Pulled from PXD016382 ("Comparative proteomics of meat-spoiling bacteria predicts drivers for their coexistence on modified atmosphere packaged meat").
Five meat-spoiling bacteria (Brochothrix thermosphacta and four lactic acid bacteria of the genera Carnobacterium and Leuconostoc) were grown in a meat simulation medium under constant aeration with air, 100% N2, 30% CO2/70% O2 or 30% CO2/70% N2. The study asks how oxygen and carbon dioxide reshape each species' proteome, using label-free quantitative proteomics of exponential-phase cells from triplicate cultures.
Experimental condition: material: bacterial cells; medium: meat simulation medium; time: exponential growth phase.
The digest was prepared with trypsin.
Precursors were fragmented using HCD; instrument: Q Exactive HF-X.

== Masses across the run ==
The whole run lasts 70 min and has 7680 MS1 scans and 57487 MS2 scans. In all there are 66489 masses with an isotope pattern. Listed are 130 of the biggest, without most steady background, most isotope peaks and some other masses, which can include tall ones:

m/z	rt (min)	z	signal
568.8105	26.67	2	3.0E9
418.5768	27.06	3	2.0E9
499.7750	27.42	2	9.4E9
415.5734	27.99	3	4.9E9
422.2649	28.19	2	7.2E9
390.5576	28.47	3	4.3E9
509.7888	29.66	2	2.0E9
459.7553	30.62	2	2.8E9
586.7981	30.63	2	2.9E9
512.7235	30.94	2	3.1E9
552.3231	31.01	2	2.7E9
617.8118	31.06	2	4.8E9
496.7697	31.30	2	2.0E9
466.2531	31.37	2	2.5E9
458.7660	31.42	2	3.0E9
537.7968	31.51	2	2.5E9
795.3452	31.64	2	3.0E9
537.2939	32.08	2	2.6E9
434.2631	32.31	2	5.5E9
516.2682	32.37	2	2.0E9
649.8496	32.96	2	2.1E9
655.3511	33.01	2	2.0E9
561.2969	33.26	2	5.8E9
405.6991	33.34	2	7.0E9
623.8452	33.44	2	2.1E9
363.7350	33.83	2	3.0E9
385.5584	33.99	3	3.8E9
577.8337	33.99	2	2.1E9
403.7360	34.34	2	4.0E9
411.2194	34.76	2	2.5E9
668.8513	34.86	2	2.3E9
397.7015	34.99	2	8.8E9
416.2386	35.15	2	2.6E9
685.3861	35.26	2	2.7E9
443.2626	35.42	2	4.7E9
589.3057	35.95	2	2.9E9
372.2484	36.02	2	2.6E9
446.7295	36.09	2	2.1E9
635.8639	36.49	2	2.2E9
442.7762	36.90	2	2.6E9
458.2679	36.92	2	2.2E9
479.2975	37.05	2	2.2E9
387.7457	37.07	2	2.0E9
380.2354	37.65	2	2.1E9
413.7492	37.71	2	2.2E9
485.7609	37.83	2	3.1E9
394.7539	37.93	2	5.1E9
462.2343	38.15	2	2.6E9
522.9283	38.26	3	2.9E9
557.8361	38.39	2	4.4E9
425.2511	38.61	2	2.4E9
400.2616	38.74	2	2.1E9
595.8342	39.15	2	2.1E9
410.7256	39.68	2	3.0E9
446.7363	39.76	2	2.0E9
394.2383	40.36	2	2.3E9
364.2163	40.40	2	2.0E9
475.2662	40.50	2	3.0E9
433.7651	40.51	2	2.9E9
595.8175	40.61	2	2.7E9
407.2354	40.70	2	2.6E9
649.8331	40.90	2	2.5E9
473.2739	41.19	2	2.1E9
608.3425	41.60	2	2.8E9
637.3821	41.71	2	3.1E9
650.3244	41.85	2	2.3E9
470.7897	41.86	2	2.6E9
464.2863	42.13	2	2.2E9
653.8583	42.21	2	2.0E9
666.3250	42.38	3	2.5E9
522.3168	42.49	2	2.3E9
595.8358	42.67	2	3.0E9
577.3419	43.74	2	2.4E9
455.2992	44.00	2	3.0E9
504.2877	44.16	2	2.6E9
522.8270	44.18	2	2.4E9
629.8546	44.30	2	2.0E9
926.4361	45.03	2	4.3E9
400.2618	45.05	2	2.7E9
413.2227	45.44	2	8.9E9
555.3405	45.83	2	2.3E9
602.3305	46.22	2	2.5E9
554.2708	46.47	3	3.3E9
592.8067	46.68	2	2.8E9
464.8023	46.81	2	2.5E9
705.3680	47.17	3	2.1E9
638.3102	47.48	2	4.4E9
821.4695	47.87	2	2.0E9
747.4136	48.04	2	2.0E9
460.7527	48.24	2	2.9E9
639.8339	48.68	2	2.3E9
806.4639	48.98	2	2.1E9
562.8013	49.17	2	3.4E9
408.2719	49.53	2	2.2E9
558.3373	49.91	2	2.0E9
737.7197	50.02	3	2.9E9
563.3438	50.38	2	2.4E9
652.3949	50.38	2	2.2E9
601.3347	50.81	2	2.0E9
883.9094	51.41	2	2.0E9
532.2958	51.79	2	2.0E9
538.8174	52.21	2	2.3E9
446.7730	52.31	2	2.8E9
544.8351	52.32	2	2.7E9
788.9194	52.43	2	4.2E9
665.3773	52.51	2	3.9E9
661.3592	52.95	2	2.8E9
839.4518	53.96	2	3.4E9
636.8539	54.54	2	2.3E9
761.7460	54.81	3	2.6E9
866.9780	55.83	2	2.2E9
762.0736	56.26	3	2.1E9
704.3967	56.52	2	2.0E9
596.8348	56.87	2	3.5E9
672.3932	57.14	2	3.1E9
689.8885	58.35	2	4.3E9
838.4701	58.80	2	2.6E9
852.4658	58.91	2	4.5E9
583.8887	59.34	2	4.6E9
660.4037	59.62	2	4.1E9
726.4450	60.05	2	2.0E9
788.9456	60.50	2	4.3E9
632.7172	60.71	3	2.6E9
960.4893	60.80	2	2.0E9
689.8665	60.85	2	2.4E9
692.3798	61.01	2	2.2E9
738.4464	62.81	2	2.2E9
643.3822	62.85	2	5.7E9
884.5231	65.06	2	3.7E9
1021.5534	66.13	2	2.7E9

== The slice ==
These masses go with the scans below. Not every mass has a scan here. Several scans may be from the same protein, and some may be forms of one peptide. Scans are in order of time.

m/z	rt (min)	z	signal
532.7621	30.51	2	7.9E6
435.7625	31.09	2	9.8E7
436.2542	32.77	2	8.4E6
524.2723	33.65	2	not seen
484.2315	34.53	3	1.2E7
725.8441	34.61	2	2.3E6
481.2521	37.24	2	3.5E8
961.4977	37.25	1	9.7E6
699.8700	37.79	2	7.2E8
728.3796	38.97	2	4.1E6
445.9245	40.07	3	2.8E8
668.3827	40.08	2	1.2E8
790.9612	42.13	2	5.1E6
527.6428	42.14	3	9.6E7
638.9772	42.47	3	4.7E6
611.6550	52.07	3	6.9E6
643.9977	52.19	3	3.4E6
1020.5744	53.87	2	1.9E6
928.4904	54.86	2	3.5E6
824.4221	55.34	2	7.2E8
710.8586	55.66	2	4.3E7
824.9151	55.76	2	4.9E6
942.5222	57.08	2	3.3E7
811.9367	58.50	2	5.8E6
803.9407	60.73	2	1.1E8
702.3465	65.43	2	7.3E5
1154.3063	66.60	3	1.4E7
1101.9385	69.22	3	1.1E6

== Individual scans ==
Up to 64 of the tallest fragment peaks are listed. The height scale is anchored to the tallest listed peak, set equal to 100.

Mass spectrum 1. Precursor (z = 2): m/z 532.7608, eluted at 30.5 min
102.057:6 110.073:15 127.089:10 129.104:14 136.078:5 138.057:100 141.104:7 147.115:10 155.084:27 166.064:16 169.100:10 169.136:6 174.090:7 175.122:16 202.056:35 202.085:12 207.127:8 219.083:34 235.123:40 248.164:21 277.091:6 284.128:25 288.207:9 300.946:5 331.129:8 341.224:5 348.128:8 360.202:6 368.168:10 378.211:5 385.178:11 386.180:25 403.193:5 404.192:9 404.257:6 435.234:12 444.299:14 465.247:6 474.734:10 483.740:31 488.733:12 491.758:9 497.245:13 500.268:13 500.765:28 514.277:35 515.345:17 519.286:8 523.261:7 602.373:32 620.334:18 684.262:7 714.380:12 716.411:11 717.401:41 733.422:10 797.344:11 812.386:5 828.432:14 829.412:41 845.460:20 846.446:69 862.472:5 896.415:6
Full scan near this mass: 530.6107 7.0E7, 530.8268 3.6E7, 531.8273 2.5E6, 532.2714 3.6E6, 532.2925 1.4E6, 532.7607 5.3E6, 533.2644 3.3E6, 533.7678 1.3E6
Labelled peaks: 102.057 -> imm. E, 155.084 -> b2-CH4SO, 175.122 -> y1, 219.083 -> b2, 284.128 -> b3-CH4SO, 288.207 -> y2, 331.129 -> internal-N[Deamidated]SAG, 341.224 -> internal-AGVL, 348.128 -> b3, 444.299 -> y4, 465.247 -> y9-CH4SO++, 488.733 -> y9-NH3++, 497.245 -> y9++, 500.765 -> prec-CH4SO++, 602.373 -> y6, 717.401 -> y7, 828.432 -> y8-H2O, 829.412 -> y8-NH3, 846.446 -> y8
Sequence: AM[Oxidation]EN[Deamidated]SAGVLR, near certain, 99%
Protein: L-lactate dehydrogenase (ldh, A0A2X0QQL6)

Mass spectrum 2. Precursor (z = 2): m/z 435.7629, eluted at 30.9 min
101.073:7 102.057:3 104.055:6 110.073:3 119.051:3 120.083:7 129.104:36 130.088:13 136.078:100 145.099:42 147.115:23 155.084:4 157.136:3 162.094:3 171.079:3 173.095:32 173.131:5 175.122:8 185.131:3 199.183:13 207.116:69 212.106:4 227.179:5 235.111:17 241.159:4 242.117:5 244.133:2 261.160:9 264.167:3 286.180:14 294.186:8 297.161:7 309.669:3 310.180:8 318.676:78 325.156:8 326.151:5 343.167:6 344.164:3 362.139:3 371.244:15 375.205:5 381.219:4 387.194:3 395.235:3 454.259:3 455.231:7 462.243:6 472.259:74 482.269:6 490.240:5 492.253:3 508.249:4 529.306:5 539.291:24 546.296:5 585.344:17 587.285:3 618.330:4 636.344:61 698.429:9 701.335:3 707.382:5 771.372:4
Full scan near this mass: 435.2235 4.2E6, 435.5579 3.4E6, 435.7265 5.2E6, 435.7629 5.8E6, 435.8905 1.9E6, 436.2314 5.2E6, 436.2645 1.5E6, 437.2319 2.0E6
Labelled peaks: 129.104 -> y1-H2O, 130.088 -> y1-NH3, 145.099 -> a2, 147.115 -> y1, 155.084 -> b2-H2O, 173.095 -> b2, 244.133 -> y2-NH3, 261.160 -> y2, 286.180 -> b3, 326.151 -> internal-PNN, 375.205 -> y3, 455.231 -> y4-NH3, 472.259 -> y4, 585.344 -> y5, 698.429 -> y6, 707.382 -> b7-NH3
Sequence: TAIIPNNK, near certain, 99%
Protein: L-lactate dehydrogenase (ldh, A0A2X0QQL6)

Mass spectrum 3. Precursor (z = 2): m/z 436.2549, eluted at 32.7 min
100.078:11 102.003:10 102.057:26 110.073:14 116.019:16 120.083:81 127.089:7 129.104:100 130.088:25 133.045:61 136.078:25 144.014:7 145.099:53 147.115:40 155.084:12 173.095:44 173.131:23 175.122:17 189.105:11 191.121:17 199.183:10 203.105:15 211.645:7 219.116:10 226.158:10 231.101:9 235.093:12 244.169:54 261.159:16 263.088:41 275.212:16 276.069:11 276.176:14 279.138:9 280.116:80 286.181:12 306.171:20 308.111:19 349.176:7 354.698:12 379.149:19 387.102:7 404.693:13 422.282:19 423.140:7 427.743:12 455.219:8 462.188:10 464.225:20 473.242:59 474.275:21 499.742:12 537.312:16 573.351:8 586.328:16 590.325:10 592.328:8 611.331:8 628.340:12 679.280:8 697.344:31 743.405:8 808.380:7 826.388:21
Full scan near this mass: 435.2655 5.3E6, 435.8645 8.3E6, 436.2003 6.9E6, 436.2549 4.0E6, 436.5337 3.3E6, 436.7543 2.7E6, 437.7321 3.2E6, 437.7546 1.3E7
Against scan 2, the neutral mass is about 0.98 Da heavier. The peaks in common include that scan's b2, b3, y1 and y2. Moved by the same mass: that scan's y4 to 473.242, y5 to 586.328.
Labelled peaks: 129.104 -> y1-H2O, 130.088 -> y1-NH3, 145.099 -> a2, 147.115 -> y1, 155.084 -> b2-H2O, 173.095 -> b2, 261.159 -> y2, 286.181 -> b3, 427.743 -> prec-NH3++, 473.242 -> y4, 586.328 -> y5
Sequence: TAIIPN[Deamidated]NK, very likely, 90%; TAIIPNN[Deamidated]K, long shot, 5%
Localization is not certain.
Protein: L-lactate dehydrogenase (ldh, A0A2X0QQL6)

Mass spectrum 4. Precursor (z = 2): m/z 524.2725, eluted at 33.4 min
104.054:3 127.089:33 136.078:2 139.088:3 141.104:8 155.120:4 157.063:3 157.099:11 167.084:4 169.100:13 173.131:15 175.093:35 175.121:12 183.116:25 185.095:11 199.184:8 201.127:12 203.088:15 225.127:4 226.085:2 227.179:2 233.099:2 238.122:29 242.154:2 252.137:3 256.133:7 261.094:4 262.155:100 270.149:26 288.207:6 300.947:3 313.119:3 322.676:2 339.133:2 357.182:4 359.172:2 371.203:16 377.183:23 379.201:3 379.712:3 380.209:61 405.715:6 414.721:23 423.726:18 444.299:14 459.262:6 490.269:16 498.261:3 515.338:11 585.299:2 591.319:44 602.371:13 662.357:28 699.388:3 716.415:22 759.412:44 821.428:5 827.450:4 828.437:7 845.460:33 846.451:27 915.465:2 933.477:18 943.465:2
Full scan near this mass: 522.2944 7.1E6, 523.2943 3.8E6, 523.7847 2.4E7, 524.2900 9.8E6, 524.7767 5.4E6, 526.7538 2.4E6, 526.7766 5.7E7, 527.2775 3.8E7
Relative to scan 1, the neutral mass is about 16.98 Da lighter. Shared peaks include that scan's y1, y2, y4 and y6.
Labelled peaks: 104.054 -> imm. M, 175.093 -> a2, 175.121 -> y1, 203.088 -> b2, 288.207 -> y2, 414.721 -> y8-NH3++, 444.299 -> y4, 515.338 -> y5, 602.371 -> y6, 699.388 -> y7-NH3, 716.415 -> y7, 827.450 -> y8-H2O, 828.437 -> y8-NH3, 845.460 -> y8
Sequence: AMENSAGVLR, near certain, 99%
Protein: L-lactate dehydrogenase (ldh, A0A2X0QQL6)

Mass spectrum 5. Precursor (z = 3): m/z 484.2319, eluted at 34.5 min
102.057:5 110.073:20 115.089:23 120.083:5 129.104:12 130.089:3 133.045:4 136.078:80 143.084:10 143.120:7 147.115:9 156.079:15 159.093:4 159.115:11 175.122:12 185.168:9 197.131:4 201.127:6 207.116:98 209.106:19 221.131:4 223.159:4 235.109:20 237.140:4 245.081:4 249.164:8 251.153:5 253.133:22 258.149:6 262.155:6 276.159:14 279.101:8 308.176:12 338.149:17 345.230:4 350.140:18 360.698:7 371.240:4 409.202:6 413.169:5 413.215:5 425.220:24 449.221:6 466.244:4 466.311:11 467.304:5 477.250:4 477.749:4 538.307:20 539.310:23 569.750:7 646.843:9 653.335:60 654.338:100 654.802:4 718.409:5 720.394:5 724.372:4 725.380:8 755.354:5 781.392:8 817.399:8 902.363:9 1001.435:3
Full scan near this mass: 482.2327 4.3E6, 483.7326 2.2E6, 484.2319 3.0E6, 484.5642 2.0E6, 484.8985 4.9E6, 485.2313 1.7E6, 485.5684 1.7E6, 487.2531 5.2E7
Labelled peaks: 102.057 -> imm. E, 110.073 -> imm. H, 115.089 -> a2, 133.045 -> imm. C(cam), 143.084 -> b2, 156.079 -> y1, 253.133 -> y2, 413.169 -> y3, 569.750 -> y9++, 654.802 -> y11++, 902.363 -> y7, 1001.435 -> y8
Sequence: AAGIHVTC[Carbamidomethyl]EVC[Carbamidomethyl]PH, very likely, 85%; other, long shot, 15%
Protein: Dihydroorotase (pyrC, A0A1D2LDK1)

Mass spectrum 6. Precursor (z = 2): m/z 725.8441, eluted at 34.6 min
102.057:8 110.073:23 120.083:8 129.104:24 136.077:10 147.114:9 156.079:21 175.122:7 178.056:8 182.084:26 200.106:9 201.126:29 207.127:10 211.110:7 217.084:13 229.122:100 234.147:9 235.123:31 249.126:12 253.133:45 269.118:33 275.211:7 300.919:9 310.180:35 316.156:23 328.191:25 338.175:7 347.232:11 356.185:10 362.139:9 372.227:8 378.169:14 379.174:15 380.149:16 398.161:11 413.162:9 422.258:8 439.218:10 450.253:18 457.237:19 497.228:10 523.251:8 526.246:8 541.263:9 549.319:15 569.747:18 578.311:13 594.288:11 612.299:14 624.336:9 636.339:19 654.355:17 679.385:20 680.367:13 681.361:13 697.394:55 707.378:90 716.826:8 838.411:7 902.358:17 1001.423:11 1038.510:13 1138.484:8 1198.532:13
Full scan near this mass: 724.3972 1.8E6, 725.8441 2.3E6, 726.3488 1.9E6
Same neutral mass as scan 5, at another charge and at about the same time. Shared peaks include that scan's y1, y2, y3, y7, y8 and y9++.
Labelled peaks: 102.057 -> imm. E, 110.073 -> imm. H, 156.079 -> y1, 200.106 -> b3, 235.123 -> y2-H2O, 253.133 -> y2, 413.162 -> y3, 422.258 -> a5, 450.253 -> b5, 549.319 -> b6, 569.747 -> y9++, 716.826 -> prec-H2O++, 902.358 -> y7, 1001.423 -> y8, 1038.510 -> b10, 1138.484 -> y9, 1198.532 -> b11
Sequence: AAGIHVTC[Carbamidomethyl]EVC[Carbamidomethyl]PH, near certain, 99%
Protein: Dihydroorotase (pyrC, A0A1D2LDK1)

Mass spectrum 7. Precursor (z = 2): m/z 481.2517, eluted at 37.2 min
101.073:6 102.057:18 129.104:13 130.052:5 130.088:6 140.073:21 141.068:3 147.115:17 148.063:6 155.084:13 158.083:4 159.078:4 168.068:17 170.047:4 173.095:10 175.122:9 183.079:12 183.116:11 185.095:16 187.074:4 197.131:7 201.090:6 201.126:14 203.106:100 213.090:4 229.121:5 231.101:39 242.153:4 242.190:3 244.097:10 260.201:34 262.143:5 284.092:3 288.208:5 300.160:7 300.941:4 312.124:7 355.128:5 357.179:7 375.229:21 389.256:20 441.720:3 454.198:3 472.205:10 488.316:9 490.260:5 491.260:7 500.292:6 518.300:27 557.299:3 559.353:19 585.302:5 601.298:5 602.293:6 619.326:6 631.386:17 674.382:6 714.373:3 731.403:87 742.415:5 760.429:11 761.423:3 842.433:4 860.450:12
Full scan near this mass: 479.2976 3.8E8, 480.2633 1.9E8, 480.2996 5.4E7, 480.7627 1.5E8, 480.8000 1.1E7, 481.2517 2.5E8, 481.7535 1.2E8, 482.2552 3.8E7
Labelled peaks: 102.057 -> imm. E, 129.104 -> y1-H2O, 130.088 -> y1-NH3, 147.115 -> y1, 159.078 -> internal-EG-CO, 187.074 -> internal-EG, 201.126 -> internal-LD-CO, 203.106 -> a2, 213.090 -> b2-H2O, 229.121 -> internal-LD, 231.101 -> b2, 242.190 -> y2-H2O, 244.097 -> internal-GDA, 260.201 -> y2, 300.160 -> internal-DAL, 375.229 -> y3, 488.316 -> y4, 559.353 -> y5, 674.382 -> y6, 714.373 -> y7-NH3, 731.403 -> y7, 842.433 -> y8-H2O, 860.450 -> y8
Sequence: TEGDALDLK, near certain, 99%
Protein: L-lactate dehydrogenase (ldh, A0A2X0QQL6)

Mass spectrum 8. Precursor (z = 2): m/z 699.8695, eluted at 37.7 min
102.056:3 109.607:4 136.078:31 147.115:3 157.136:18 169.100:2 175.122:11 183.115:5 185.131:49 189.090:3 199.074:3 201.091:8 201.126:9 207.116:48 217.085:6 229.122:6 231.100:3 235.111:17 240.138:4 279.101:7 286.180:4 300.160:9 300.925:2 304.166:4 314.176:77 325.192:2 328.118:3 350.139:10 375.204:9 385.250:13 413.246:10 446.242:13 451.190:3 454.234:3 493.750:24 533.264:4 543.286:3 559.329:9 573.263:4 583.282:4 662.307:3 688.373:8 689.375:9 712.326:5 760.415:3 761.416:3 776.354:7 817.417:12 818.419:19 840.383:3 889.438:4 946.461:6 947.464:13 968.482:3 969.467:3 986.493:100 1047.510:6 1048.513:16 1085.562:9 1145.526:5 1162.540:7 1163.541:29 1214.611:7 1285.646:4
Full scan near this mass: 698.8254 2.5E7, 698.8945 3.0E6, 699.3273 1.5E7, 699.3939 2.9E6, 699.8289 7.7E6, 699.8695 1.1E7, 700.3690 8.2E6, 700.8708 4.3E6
Labelled peaks: 102.056 -> imm. E, 147.115 -> y1, 157.136 -> a2, 185.131 -> b2, 201.091 -> internal-AE, 201.126 -> internal-EV-CO, 229.122 -> internal-EV, 286.180 -> a3, 300.160 -> internal-AEV, 314.176 -> b3, 325.192 -> internal-PLN, 385.250 -> a4, 413.246 -> b4, 454.234 -> internal-PLNE, 493.750 -> y8++, 533.264 -> y4, 543.286 -> y9++, 583.282 -> internal-PLNEE, 662.307 -> y5, 712.326 -> internal-PLNEEE, 776.354 -> y6, 889.438 -> y7, 968.482 -> y8-H2O, 969.467 -> y8-NH3, 986.493 -> y8, 1085.562 -> y9, 1214.611 -> y10, 1285.646 -> y11
Sequence: IAEVPLNEEEQK, near certain, 99%
Protein: L-lactate dehydrogenase (ldh, A0A2X0QQL6)
Probable second peptide in the scan: AYDTEEELAAER [z=2] - 175.122 -> y1, 235.111 -> b2, 304.166 -> y2, 350.139 -> b3, 375.204 -> y3, 446.242 -> y4, 451.190 -> b4, 559.329 -> y5, 688.373 -> y6, 817.417 -> y7, 946.461 -> y8, 1047.510 -> y9, 1162.540 -> y10

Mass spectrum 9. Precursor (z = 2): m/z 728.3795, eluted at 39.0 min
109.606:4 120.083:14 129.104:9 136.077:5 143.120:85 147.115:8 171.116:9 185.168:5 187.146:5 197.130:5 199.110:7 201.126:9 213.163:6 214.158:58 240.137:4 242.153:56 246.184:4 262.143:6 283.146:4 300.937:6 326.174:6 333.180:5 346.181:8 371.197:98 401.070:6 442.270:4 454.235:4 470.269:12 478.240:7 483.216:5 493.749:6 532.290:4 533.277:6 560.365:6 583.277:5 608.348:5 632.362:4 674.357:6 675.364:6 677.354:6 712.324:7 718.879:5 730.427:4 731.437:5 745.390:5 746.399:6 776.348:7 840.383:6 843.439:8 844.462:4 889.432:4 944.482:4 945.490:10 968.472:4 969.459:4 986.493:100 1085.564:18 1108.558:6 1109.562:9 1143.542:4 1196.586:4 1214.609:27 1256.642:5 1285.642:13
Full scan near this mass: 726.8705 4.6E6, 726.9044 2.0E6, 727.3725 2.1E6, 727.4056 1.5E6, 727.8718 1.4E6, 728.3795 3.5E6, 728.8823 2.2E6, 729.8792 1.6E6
Compared with scan 8, the neutral mass is about 57.02 Da heavier. Shared peaks include scan 8's y1, y6, y7, y8, y8++, y9, y10 and y11. Moved by the same mass: that scan's b2 to 242.153, b3 to 371.197, b4 to 470.269.
Labelled peaks: 129.104 -> y1-H2O, 143.120 -> a1, 147.115 -> y1, 171.116 -> b1, 197.130 -> internal-VP, 214.158 -> a2, 242.153 -> b2, 326.174 -> internal-EVP, 371.197 -> b3, 442.270 -> a4, 454.235 -> internal-PLNE, 470.269 -> b4, 493.749 -> y8++, 583.277 -> internal-PLNEE, 712.324 -> internal-PLNEEE, 776.348 -> y6, 889.432 -> y7, 968.472 -> y8-H2O, 969.459 -> y8-NH3, 986.493 -> y8, 1085.564 -> y9, 1196.586 -> y10-H2O, 1214.609 -> y10, 1285.642 -> y11
Sequence: [Carbamidomethyl]-IAEVPLNEEEQK, likely, 80%; other, long shot, 20%
Protein: L-lactate dehydrogenase (ldh, A0A2X0QQL6), if the peptide is right

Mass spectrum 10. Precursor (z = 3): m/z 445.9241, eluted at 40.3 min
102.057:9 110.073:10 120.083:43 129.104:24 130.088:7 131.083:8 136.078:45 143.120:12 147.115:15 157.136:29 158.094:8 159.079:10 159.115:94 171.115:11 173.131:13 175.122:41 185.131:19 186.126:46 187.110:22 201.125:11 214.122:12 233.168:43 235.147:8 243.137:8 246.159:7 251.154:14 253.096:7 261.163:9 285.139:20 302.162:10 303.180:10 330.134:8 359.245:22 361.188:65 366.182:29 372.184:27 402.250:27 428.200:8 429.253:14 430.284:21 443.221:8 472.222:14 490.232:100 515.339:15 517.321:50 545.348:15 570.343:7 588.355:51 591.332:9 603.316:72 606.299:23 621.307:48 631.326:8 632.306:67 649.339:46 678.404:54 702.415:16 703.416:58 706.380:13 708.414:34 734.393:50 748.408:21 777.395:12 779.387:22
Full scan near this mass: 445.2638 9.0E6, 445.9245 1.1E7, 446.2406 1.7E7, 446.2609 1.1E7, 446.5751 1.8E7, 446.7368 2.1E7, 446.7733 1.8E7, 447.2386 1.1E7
Labelled peaks: 120.083 -> b3-H2O++, 136.078 -> imm. Y, 158.094 -> y1-NH3, 175.122 -> y1, 186.126 -> b2, 246.159 -> y2, 359.245 -> y3, 429.253 -> b5, 430.284 -> y4, 517.321 -> y5, 570.343 -> y6-H2O, 588.355 -> y6, 631.326 -> b7-H2O, 649.339 -> b7, 748.408 -> b8
Sequence: KGATAYGVASALAR, near certain, 99%
Protein: L-lactate dehydrogenase (ldh, A0A2X0QQL6)
Probable second peptide in the scan: LHDPTGIIEGER [z=3] - 251.154 -> b2, 361.188 -> y3, 366.182 -> b3, 490.232 -> y4, 603.316 -> y5, 621.307 -> b6, 734.393 -> b7

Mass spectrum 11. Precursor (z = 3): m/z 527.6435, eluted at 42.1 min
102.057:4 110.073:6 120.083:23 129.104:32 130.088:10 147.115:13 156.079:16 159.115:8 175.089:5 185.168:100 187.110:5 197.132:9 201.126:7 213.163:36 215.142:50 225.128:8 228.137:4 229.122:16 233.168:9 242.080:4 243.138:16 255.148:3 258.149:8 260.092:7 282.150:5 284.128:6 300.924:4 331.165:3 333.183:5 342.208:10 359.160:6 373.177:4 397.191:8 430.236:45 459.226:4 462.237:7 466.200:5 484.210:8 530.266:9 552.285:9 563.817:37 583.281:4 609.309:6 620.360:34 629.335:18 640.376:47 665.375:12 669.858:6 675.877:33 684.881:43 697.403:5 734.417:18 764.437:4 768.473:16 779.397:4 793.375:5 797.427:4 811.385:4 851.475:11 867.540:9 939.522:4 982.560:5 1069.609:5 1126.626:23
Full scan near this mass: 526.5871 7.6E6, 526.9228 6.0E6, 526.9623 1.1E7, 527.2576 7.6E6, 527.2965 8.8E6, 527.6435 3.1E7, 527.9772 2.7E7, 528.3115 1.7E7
Labelled peaks: 102.057 -> imm. E, 129.104 -> y1-H2O, 130.088 -> y1-NH3, 147.115 -> y1, 185.168 -> a2, 201.126 -> internal-VE-CO, 213.163 -> b2, 215.142 -> internal-EI-CO, 225.128 -> internal-EI-H2O, 229.122 -> internal-VE, 242.080 -> internal-GSD-H2O, 243.138 -> internal-EI, 258.149 -> y2-H2O, 260.092 -> internal-GSD, 284.128 -> internal-PGE, 333.183 -> y3, 342.208 -> b3, 359.160 -> internal-GSDV, 373.177 -> internal-IGSD, 430.236 -> y4, 563.817 -> y11++, 620.360 -> y12++, 640.376 -> y6, 675.877 -> y13-H2O++, 684.881 -> y13++, 734.417 -> y14++, 768.473 -> y7, 867.540 -> y8, 1069.609 -> y10, 1126.626 -> y11
Sequence: IVEIGSDVKPLPGEK, near certain, 99%
Protein: Dihydroorotase (pyrC, A0A1D2LDK1)

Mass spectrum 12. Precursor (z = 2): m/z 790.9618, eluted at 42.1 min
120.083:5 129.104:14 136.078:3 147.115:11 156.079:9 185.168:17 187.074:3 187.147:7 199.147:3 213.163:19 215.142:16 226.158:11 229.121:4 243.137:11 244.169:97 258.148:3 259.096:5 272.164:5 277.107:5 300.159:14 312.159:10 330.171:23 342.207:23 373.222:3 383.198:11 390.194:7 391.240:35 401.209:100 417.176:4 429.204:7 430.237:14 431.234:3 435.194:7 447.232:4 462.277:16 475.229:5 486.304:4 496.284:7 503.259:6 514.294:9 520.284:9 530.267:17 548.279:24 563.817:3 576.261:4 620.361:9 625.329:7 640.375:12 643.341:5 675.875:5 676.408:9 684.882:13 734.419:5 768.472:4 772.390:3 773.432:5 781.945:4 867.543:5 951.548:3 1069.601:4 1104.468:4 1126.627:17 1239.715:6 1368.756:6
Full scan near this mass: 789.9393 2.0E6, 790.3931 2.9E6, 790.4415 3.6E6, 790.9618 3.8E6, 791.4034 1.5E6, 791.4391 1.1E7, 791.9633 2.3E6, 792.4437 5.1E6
The same neutral mass as scan 11, in a different charge state and at about the same time. Shared peaks include that scan's y7, y8, y10, y11, y11++, y12++, y13++ and y14++.
Labelled peaks: 129.104 -> y1-H2O, 147.115 -> y1, 185.168 -> a2, 213.163 -> b2, 258.148 -> y2-H2O, 300.159 -> internal-EIG, 342.207 -> b3, 430.237 -> y4, 563.817 -> y11++, 620.361 -> y12++, 640.375 -> y6, 675.875 -> y13-H2O++, 684.882 -> y13++, 734.419 -> y14++, 768.472 -> y7, 867.543 -> y8, 1069.601 -> y10, 1126.627 -> y11, 1239.715 -> y12, 1368.756 -> y13
Sequence: IVEIGSDVKPLPGEK, near certain, 99%
Protein: Dihydroorotase (pyrC, A0A1D2LDK1)

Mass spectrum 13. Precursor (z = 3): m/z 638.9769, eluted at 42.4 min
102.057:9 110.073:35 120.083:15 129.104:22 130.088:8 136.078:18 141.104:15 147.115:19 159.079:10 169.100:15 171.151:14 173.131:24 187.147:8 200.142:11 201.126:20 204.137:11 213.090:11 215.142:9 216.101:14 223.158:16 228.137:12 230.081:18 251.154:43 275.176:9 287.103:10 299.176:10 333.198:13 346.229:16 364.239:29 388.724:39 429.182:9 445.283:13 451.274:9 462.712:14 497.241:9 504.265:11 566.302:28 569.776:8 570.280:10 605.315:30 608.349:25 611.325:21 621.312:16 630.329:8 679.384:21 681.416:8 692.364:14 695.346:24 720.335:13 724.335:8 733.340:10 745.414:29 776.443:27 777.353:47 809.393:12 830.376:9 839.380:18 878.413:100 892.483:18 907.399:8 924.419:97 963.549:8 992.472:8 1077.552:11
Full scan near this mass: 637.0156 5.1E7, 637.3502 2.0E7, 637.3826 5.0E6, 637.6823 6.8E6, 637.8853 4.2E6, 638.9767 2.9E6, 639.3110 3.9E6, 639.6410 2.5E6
Labelled peaks: 102.057 -> imm. E, 110.073 -> imm. H, 129.104 -> y1-H2O, 130.088 -> y1-NH3, 147.115 -> y1, 159.079 -> internal-TG, 173.131 -> internal-IS-CO, 187.147 -> internal-IT-CO, 201.126 -> internal-IS, 215.142 -> internal-IT, 223.158 -> a2, 230.081 -> internal-ND, 251.154 -> b2, 333.198 -> y2, 346.229 -> b3-H2O, 364.239 -> b3, 451.274 -> b4, 462.712 -> b8++, 504.265 -> y4, 566.302 -> b5, 569.776 -> b10++, 570.280 -> b10++ iso1, 605.315 -> y5, 695.346 -> b6, 720.335 -> y6, 777.353 -> y7, 809.393 -> b7, 878.413 -> y8, 907.399 -> b8-NH3, 924.419 -> b8
Sequence: HLISDENDITGDTGNWK, near certain, 99%
Protein: Dihydroorotase (pyrC, A0A1D2LDK1)

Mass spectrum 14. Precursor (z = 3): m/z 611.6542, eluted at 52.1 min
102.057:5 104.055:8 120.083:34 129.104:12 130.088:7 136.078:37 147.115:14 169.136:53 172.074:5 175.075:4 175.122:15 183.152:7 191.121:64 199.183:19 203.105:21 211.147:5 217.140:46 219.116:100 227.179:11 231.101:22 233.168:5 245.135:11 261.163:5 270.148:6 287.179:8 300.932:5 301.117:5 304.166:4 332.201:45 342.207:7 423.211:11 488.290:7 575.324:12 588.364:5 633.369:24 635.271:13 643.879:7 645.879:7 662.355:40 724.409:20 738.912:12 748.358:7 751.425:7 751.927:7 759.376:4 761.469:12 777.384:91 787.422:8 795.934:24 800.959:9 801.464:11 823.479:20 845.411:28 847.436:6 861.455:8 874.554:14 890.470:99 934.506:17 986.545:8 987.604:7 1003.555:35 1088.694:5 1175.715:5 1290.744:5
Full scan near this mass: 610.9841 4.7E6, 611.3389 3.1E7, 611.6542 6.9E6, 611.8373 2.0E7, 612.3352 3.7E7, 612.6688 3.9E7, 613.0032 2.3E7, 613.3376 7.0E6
Labelled peaks: no ion series assigned
Sequence: unidentified

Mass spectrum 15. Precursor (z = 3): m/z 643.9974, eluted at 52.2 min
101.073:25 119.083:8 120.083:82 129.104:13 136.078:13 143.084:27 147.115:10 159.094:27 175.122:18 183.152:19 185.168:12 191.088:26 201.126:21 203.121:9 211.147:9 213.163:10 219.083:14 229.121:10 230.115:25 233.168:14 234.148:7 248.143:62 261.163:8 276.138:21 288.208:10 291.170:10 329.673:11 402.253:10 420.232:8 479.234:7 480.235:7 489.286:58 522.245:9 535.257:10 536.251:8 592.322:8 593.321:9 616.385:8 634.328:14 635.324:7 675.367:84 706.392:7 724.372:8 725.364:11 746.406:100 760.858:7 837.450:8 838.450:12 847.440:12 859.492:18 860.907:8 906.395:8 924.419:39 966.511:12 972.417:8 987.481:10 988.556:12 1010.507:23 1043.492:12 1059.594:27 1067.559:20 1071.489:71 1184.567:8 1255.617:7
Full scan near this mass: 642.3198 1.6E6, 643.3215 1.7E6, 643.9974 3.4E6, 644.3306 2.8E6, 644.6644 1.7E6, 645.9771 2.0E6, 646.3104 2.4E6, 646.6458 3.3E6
Labelled peaks: 120.083 -> imm. F, 159.094 -> imm. W, 175.122 -> y1, 185.168 -> a2, 213.163 -> b2, 233.168 -> internal-FI-CO, 261.163 -> internal-FI, 288.208 -> y2, 329.673 -> y5-NH3++, 402.253 -> y3, 489.286 -> y4, 536.251 -> b10++, 675.367 -> y5, 746.406 -> y6, 859.492 -> y7, 924.419 -> b9, 988.556 -> y8-H2O, 1043.492 -> a10, 1071.489 -> b10, 1184.567 -> b11, 1255.617 -> b12
Sequence: VLGEHGDSEFIAWSNIR, near certain, 99%
Protein: L-lactate dehydrogenase (ldh, A0A2X0QQL6)

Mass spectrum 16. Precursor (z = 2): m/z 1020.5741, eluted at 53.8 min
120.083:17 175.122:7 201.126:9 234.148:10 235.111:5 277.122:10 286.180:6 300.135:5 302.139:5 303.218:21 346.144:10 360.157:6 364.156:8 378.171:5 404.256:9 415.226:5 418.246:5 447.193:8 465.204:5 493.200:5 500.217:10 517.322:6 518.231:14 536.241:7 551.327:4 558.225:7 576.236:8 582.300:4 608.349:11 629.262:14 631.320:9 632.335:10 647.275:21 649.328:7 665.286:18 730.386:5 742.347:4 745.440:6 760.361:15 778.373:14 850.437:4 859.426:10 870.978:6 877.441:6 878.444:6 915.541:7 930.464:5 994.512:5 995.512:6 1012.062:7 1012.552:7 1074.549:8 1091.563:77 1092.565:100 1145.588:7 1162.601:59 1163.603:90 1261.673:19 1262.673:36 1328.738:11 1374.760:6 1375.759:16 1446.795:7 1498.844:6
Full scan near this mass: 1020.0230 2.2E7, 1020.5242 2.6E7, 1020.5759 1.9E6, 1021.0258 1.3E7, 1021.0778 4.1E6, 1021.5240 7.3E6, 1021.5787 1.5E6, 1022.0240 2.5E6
Labelled peaks: 175.122 -> y1, 201.126 -> b2, 303.218 -> y2, 418.246 -> y3, 517.322 -> y4, 582.300 -> b6-NH3, 870.978 -> y16++, 915.541 -> y8, 994.512 -> b10-H2O, 995.512 -> b10-H2O iso1, 1012.062 -> prec-NH3++, 1328.738 -> y12, 1498.844 -> y14
Sequence: SLVNQGIGNELGIIDVDKR, very likely, 90%
Protein: L-lactate dehydrogenase (ldh, A0A2X0QQL6)

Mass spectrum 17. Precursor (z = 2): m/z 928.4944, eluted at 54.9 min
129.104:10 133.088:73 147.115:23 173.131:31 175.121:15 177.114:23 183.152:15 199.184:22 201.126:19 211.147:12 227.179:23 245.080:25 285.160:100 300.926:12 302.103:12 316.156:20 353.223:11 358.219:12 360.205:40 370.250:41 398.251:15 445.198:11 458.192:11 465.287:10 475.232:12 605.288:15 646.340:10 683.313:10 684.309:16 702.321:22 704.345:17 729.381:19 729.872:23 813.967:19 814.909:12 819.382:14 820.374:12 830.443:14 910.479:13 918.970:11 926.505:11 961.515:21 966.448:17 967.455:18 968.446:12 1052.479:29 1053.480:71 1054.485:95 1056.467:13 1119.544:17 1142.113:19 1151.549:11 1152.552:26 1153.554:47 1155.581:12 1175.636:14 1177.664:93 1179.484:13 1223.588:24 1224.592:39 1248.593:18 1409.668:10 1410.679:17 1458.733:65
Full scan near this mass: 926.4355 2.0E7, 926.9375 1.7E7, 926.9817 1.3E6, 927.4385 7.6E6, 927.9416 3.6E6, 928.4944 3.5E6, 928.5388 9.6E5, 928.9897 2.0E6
Labelled peaks: 129.104 -> y1-H2O, 147.115 -> y1, 285.160 -> b3, 445.198 -> y4-NH3, 729.872 -> y13++, 830.443 -> y8, 1119.544 -> y10, 1248.593 -> y11, 1458.733 -> y13
Sequence: IGNLPIESW[Oxidation]TGPLDAEK, toss-up, 40%; other, toss-up, 60%
Protein: L-lactate dehydrogenase (ldh, A0A2X0QQL6), if the peptide is right

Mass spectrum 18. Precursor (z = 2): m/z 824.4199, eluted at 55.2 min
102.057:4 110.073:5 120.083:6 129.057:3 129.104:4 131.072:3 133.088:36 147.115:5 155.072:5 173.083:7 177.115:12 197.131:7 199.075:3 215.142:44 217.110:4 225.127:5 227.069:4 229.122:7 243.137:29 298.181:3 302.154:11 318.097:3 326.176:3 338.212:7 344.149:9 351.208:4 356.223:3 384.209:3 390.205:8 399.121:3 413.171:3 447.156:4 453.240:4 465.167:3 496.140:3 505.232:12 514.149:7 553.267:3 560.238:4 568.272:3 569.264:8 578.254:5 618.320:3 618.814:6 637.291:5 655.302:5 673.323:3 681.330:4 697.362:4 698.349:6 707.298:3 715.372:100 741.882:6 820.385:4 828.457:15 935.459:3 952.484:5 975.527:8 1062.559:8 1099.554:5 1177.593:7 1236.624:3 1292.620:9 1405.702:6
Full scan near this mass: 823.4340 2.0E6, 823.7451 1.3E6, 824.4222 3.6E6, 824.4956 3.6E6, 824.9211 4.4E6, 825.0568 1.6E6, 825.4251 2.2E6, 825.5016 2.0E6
Labelled peaks: 102.057 -> a1, 120.083 -> imm. F, 129.104 -> y1-H2O, 147.115 -> y1, 215.142 -> a2, 225.127 -> b2-H2O, 229.122 -> internal-LD, 243.137 -> b2, 318.097 -> internal-DDS, 326.176 -> internal-PID, 338.212 -> b3-H2O, 344.149 -> internal-LDD, 356.223 -> b3, 390.205 -> y3, 453.240 -> b4-H2O, 465.167 -> internal-DDSF, 505.232 -> y4, 568.272 -> b5-H2O, 569.264 -> internal-PIDNE, 618.320 -> y5, 655.302 -> b6-H2O, 697.362 -> y6-H2O, 698.349 -> y6-NH3, 715.372 -> y6, 820.385 -> b7, 828.457 -> y7, 975.527 -> y8, 1062.559 -> y9, 1177.593 -> y10, 1292.620 -> y11, 1405.702 -> y12
Sequence: EILDDSFIPIDNEK, near certain, 99%
Protein: a variant or close relative of L-lactate dehydrogenase (ldh, A0A2X0QQL6)

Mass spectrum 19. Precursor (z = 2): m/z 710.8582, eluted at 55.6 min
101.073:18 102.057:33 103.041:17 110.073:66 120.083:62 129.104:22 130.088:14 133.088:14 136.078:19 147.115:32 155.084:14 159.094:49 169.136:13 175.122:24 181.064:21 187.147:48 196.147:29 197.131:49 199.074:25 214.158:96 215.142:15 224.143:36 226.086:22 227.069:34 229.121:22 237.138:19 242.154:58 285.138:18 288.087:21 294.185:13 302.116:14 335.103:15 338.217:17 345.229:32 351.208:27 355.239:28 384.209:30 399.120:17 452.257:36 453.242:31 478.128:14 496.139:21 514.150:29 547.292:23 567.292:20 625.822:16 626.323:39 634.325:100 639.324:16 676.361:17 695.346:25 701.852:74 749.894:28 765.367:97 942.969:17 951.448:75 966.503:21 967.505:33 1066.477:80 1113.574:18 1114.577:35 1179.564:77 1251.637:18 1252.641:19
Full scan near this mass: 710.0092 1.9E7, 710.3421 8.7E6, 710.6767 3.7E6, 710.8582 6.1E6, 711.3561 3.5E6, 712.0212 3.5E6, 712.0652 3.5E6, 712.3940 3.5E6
Labelled peaks: 101.073 -> a1, 159.094 -> imm. W, 175.122 -> y1, 214.158 -> a2, 224.143 -> b2-H2O, 229.121 -> internal-LD, 242.154 -> b2, 302.116 -> internal-DW, 345.229 -> y3, 355.239 -> b3, 452.257 -> b4-H2O, 453.242 -> b4-NH3, 547.292 -> y5, 634.325 -> y6, 639.324 -> b5-NH3, 701.852 -> prec-H2O++, 765.367 -> y7, 951.448 -> y8, 1066.477 -> y9, 1179.564 -> y10
Sequence: QLLDWMSSDVAR, near certain, 99%
Protein: Dihydroorotase (pyrC, A0A1D2LDK1)
Probable second peptide in the scan: ENGDDVFVHFSAIQSEGFK [z=3] - 147.115 -> y1, 294.185 -> y2, 351.208 -> y3, 695.346 -> y6, 966.503 -> y9, 1113.574 -> y10

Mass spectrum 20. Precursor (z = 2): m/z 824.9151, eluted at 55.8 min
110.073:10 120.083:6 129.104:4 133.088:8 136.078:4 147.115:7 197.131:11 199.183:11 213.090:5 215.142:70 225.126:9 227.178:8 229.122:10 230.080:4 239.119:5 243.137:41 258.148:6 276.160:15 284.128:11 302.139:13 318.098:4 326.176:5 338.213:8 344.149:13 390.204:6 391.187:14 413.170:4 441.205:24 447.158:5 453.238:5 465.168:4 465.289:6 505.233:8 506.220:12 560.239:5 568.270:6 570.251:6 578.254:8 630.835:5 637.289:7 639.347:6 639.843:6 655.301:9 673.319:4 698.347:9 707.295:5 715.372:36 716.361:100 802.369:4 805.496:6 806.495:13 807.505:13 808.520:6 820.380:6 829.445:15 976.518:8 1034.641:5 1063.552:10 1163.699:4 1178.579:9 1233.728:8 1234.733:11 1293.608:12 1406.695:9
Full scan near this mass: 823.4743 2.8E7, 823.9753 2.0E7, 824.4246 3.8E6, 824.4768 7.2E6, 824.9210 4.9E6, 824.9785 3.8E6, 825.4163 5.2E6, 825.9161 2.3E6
Relative to scan 18, this peptide measures about 0.99 Da heavier. Shared peaks include scan 18's b2, b7 and y1. Shifted by that mass: scan 18's y3 to 391.187, y4 to 506.220, y6 to 716.361, y7 to 829.445, y8 to 976.518.
Labelled peaks: 120.083 -> imm. F, 129.104 -> y1-H2O, 147.115 -> y1, 215.142 -> a2, 225.126 -> b2-H2O, 243.137 -> b2, 258.148 -> y2-H2O, 276.160 -> y2, 318.098 -> internal-DDS, 326.176 -> internal-PID, 338.213 -> b3-H2O, 344.149 -> internal-LDD, 391.187 -> y3, 441.205 -> internal-PIDN[Deamidated], 453.238 -> b4-H2O, 465.168 -> internal-DDSF, 506.220 -> y4, 568.270 -> b5-H2O, 570.251 -> internal-PIDN[Deamidated]E, 655.301 -> b6-H2O, 673.319 -> b6, 698.347 -> y6-H2O, 716.361 -> y6, 802.369 -> b7-H2O, 820.380 -> b7, 829.445 -> y7, 976.518 -> y8, 1063.552 -> y9, 1178.579 -> y10, 1293.608 -> y11, 1406.695 -> y12
Sequence: EILDDSFIPIDN[Deamidated]EK, near certain, 98%
Protein: a variant or close relative of L-lactate dehydrogenase (ldh, A0A2X0QQL6)

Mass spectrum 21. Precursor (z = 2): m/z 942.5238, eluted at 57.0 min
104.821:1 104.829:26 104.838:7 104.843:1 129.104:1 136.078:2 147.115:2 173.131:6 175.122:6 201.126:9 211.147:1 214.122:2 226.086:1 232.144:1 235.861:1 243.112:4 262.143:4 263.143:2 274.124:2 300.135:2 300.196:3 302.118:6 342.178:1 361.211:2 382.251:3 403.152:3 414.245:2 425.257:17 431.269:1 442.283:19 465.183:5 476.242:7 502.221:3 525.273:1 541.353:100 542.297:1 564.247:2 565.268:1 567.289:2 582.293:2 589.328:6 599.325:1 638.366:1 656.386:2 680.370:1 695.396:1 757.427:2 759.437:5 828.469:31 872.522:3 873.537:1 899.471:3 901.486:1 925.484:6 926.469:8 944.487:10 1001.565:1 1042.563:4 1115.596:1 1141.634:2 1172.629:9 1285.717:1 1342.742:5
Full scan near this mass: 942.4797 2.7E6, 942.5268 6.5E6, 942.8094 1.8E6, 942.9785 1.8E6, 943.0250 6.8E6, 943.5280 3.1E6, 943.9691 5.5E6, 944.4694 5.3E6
Relative to scan 16, this peptide measures about 156.10 Da lighter. Recurring here: scan 16's b2. Shifted by that mass: that scan's y2 to 147.115 (y1 here), y3 to 262.143 (y2 here), y4 to 361.211 (y3 here), y8 to 759.437 (y7 here), y12 to 1172.629 (y11 here).
Labelled peaks: 129.104 -> y1-H2O, 147.115 -> y1, 173.131 -> a2, 201.126 -> b2, 262.143 -> y2, 300.196 -> b3, 361.211 -> y3, 414.245 -> b4, 476.242 -> y4, 525.273 -> b5-NH3, 542.297 -> b5, 582.293 -> b6-NH3, 589.328 -> y5, 599.325 -> b6, 759.437 -> y7, 872.522 -> y8, 1001.565 -> y9, 1172.629 -> y11, 1285.717 -> y12, 1342.742 -> y13
Sequence: SLVNQGIGNELGIIDVDK, near certain, 99%
Protein: L-lactate dehydrogenase (ldh, A0A2X0QQL6)

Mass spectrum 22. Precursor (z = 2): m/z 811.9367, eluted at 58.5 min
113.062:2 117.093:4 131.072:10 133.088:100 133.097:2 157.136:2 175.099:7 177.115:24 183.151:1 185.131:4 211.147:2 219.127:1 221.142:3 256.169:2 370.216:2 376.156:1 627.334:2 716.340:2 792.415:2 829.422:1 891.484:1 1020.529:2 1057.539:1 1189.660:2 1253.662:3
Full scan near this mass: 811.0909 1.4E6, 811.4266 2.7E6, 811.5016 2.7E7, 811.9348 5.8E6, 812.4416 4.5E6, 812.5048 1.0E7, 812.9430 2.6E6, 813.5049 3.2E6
Labelled peaks: 157.136 -> a2, 185.131 -> b2, 256.169 -> b3, 370.216 -> b4, 627.334 -> y11++, 716.340 -> y6, 829.422 -> y7, 1057.539 -> y9, 1189.660 -> y11-CH4SO, 1253.662 -> y11
Sequence: IAANPVDILSYATM[Oxidation]K, very likely, 90%
Protein: L-lactate dehydrogenase (ldh, A0A2X0QQL6)

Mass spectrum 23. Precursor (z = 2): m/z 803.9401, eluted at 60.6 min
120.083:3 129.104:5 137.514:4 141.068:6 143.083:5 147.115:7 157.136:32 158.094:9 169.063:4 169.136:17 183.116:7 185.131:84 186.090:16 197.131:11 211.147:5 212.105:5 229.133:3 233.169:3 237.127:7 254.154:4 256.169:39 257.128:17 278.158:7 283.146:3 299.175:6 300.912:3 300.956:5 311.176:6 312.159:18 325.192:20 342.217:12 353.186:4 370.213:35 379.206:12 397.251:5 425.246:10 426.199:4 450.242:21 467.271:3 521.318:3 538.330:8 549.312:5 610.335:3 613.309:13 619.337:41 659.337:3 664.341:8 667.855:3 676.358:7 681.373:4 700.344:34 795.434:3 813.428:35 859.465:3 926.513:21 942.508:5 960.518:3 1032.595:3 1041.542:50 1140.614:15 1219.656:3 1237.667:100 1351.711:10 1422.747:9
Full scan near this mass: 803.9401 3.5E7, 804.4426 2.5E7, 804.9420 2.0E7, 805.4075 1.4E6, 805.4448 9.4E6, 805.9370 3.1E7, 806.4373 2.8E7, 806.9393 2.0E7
Relative to scan 22, this peptide measures about 15.99 Da lighter. The peaks in common include that scan's b2, b3 and b4. Moved by the same mass, divided by the ion's charge: that scan's y6 to 700.344, y7 to 813.428, y9 to 1041.542, y11 to 1237.667, y11++ to 619.337.
Labelled peaks: 129.104 -> y1-H2O, 143.083 -> internal-AA, 147.115 -> y1, 157.136 -> a2, 158.094 -> internal-AN-CO, 169.136 -> internal-PV-CO, 185.131 -> b2, 186.090 -> internal-AN, 197.131 -> internal-PV, 212.105 -> internal-NP, 256.169 -> b3, 257.128 -> internal-AAN, 278.158 -> y2, 283.146 -> internal-ANP, 311.176 -> internal-NPV, 312.159 -> internal-PVD, 342.217 -> a4, 353.186 -> b4-NH3, 370.213 -> b4, 379.206 -> y3, 425.246 -> internal-PVDI, 450.242 -> y4, 467.271 -> b5, 538.330 -> internal-PVDIL, 549.312 -> b6-NH3, 610.335 -> y11-H2O++, 613.309 -> y5, 619.337 -> y11++, 664.341 -> b7-NH3, 676.358 -> y12++, 700.344 -> y6, 795.434 -> prec-NH3++, 813.428 -> y7, 926.513 -> y8, 1041.542 -> y9, 1140.614 -> y10, 1219.656 -> y11-H2O, 1237.667 -> y11, 1351.711 -> y12, 1422.747 -> y13
Sequence: IAANPVDILSYATMK, near certain, 99%
Protein: L-lactate dehydrogenase (ldh, A0A2X0QQL6)

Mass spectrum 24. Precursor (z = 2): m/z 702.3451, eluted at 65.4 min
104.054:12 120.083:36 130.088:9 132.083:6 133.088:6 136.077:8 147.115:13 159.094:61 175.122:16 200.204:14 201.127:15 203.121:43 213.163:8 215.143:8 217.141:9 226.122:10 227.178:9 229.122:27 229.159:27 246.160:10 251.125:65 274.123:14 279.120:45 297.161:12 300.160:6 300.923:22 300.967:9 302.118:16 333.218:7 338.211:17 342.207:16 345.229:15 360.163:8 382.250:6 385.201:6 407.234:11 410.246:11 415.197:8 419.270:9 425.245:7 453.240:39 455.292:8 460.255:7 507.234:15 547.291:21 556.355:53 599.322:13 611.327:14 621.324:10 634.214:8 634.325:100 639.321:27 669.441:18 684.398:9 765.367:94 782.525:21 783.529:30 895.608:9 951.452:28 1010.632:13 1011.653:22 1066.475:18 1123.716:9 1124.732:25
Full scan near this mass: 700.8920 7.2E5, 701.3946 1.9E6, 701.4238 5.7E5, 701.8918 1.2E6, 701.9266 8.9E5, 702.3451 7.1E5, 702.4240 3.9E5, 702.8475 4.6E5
Against scan 19, this peptide measures about 17.03 Da lighter. The peaks in common include that scan's y1, y3, y5, y6, y7, y8 and y9. Moved by the same mass: that scan's b3 to 338.211.
Labelled peaks: 104.054 -> imm. M, 159.094 -> imm. W, 175.122 -> y1, 246.160 -> y2, 338.211 -> b3, 342.207 -> internal-LLD, 345.229 -> y3, 425.245 -> a4, 453.240 -> b4, 460.255 -> y4, 547.291 -> y5, 611.327 -> a5, 634.325 -> y6, 639.321 -> b5, 765.367 -> y7, 951.452 -> y8, 1066.475 -> y9
Sequence: [Gln->pyro-Glu]-QLLDWMSSDVAR, near certain, 99%
Protein: Dihydroorotase (pyrC, A0A1D2LDK1)
Probable second peptide in the scan: FMLDIILPQAIK [z=2] - 147.115 -> y1, 279.120 -> b2, 507.234 -> b4, 556.355 -> y5, 669.441 -> y6, 782.525 -> y7, 895.608 -> y8, 1010.632 -> y9, 1123.716 -> y10

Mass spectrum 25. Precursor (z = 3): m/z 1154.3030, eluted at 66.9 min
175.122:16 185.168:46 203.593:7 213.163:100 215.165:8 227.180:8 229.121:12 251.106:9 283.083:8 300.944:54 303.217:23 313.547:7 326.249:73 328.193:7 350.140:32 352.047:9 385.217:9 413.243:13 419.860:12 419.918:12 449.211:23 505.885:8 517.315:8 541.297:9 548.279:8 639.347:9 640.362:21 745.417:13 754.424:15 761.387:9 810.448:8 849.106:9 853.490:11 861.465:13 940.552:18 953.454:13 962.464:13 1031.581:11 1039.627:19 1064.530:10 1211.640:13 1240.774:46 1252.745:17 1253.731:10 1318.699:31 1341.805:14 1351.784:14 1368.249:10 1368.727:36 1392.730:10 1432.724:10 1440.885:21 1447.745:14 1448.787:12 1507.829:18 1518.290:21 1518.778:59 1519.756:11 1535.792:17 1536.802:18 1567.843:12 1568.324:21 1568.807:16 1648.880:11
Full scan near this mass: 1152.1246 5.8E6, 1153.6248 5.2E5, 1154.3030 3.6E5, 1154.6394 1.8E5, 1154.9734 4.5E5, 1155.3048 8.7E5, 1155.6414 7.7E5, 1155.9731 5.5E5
Labelled peaks: 175.122 -> y1, 185.168 -> a2, 213.163 -> b2, 303.217 -> y2, 326.249 -> b3, 328.193 -> internal-LVN[Deamidated], 413.243 -> internal-ELGI, 517.315 -> y4, 745.417 -> y6, 1211.640 -> y22++, 1368.727 -> y26++, 1432.724 -> y28++, 1518.778 -> y30++, 1568.324 -> y31++
Sequence: VILVGDGAVGSAYAFSLVN[Deamidated]QGIGNELGIIDVDKR, long shot, 30%; VILVGDGAVGSAYAFSLVNQGIGN[Deamidated]ELGIIDVDKR, long shot, 25%; VILVGDGAVGSAYAFSLVNQGIGNELGIIDVDKR selected as M+1, long shot, 15%; VILVGDGAVGSAYAFSLVNQ[Deamidated]GIGNELGIIDVDKR, long shot, 5%; other, long shot, 25%
Protein: L-lactate dehydrogenase (ldh, A0A2X0QQL6), if the peptide is right

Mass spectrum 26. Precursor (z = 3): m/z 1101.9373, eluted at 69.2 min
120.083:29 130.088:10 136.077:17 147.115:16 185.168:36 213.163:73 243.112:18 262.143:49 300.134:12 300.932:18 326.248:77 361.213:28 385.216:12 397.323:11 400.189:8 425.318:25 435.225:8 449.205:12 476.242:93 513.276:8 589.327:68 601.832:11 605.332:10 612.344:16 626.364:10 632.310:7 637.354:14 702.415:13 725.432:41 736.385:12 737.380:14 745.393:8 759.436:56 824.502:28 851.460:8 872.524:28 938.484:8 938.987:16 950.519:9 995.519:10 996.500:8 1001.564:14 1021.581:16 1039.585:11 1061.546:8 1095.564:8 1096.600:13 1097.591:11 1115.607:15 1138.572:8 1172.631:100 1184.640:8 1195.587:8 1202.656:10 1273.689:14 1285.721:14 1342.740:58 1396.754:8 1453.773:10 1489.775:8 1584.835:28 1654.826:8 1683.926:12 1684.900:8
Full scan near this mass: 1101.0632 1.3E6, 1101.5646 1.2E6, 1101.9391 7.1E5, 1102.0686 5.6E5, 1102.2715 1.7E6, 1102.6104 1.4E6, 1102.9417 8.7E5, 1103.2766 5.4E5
Against scan 21, the neutral mass is about 1419.76 Da heavier. Shared peaks include scan 21's y4, y5, y7, y8, y9, y11, y12 and y13.
Labelled peaks: 120.083 -> imm. F, 130.088 -> y1-NH3, 136.077 -> imm. Y, 147.115 -> y1, 185.168 -> a2, 213.163 -> b2, 243.112 -> internal-NQ, 262.143 -> y2, 300.134 -> internal-NQG, 326.248 -> b3, 361.213 -> y3, 385.216 -> internal-LVGD, 397.323 -> a4, 425.318 -> b4, 476.242 -> y4, 589.327 -> y5, 702.415 -> y6, 725.432 -> b8, 759.436 -> y7, 824.502 -> b9, 872.524 -> y8, 1001.564 -> y9, 1021.581 -> b12-H2O, 1039.585 -> b12, 1097.591 -> y10-H2O, 1115.607 -> y10, 1172.631 -> y11, 1184.640 -> b13-H2O, 1202.656 -> b13, 1273.689 -> b14, 1285.721 -> y12, 1342.740 -> y13, 1453.773 -> y14-NH3, 1489.775 -> y30++, 1584.835 -> y15, 1683.926 -> y16
Sequence: VILVGDGAVGSAYAFSLVNQGIGNELGIIDVDK, near certain, 99%
Protein: L-lactate dehydrogenase (ldh, A0A2X0QQL6)

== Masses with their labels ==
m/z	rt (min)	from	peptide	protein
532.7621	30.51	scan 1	AM[Oxidation]EN[Deamidated]SAGVLR	ldh
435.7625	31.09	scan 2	TAIIPNNK	ldh
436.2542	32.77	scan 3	TAIIPN[Deamidated]NK (site uncertain)	ldh
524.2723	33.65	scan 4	AMENSAGVLR	ldh
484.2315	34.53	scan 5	AAGIHVTC[Carbamidomethyl]EVC[Carbamidomethyl]PH	pyrC
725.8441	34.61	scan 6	AAGIHVTC[Carbamidomethyl]EVC[Carbamidomethyl]PH	pyrC
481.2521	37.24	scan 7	TEGDALDLK	ldh
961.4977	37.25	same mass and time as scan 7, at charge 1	TEGDALDLK	ldh
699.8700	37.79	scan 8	IAEVPLNEEEQK	ldh
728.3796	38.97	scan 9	[Carbamidomethyl]-IAEVPLNEEEQK (uncertain)	ldh, if the peptide is right
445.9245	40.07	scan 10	KGATAYGVASALAR	ldh
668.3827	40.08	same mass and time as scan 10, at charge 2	KGATAYGVASALAR	ldh
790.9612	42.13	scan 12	IVEIGSDVKPLPGEK	pyrC
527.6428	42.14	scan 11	IVEIGSDVKPLPGEK	pyrC
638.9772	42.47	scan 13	HLISDENDITGDTGNWK	pyrC
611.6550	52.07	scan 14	unassigned	-
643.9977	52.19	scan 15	VLGEHGDSEFIAWSNIR	ldh
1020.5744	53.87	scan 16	SLVNQGIGNELGIIDVDKR	ldh
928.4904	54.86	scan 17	IGNLPIESW[Oxidation]TGPLDAEK (only a guess)	ldh, if the peptide is right
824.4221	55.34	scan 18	EILDDSFIPIDNEK	a variant or close relative of ldh
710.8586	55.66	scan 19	QLLDWMSSDVAR	pyrC
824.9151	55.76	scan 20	EILDDSFIPIDN[Deamidated]EK	a variant or close relative of ldh
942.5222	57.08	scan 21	SLVNQGIGNELGIIDVDK	ldh
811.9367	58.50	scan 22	IAANPVDILSYATM[Oxidation]K	ldh
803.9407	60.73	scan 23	IAANPVDILSYATMK	ldh
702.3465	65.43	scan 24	[Gln->pyro-Glu]-QLLDWMSSDVAR	pyrC
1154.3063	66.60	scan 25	VILVGDGAVGSAYAFSLVN[Deamidated]QGIGNELGIIDVDKR (only a guess)	ldh, if the peptide is right
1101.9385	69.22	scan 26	VILVGDGAVGSAYAFSLVNQGIGNELGIIDVDK	ldh

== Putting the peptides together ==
- Scans 1, 2, 3, 4, 7, 8, 10, 15, 16, 18, 20, 21, 22, 23 and 26: 11 peptides of L-lactate dehydrogenase (ldh, A0A2X0QQL6) or of its close relatives. Scans 9, 17 and 25 may belong here too.
- Scans 5, 6, 11, 12, 13, 19 and 24: 4 peptides of Dihydroorotase (pyrC, A0A1D2LDK1). These scans cover residues 28-42, 250-279 and 352-363 of its 428 residues.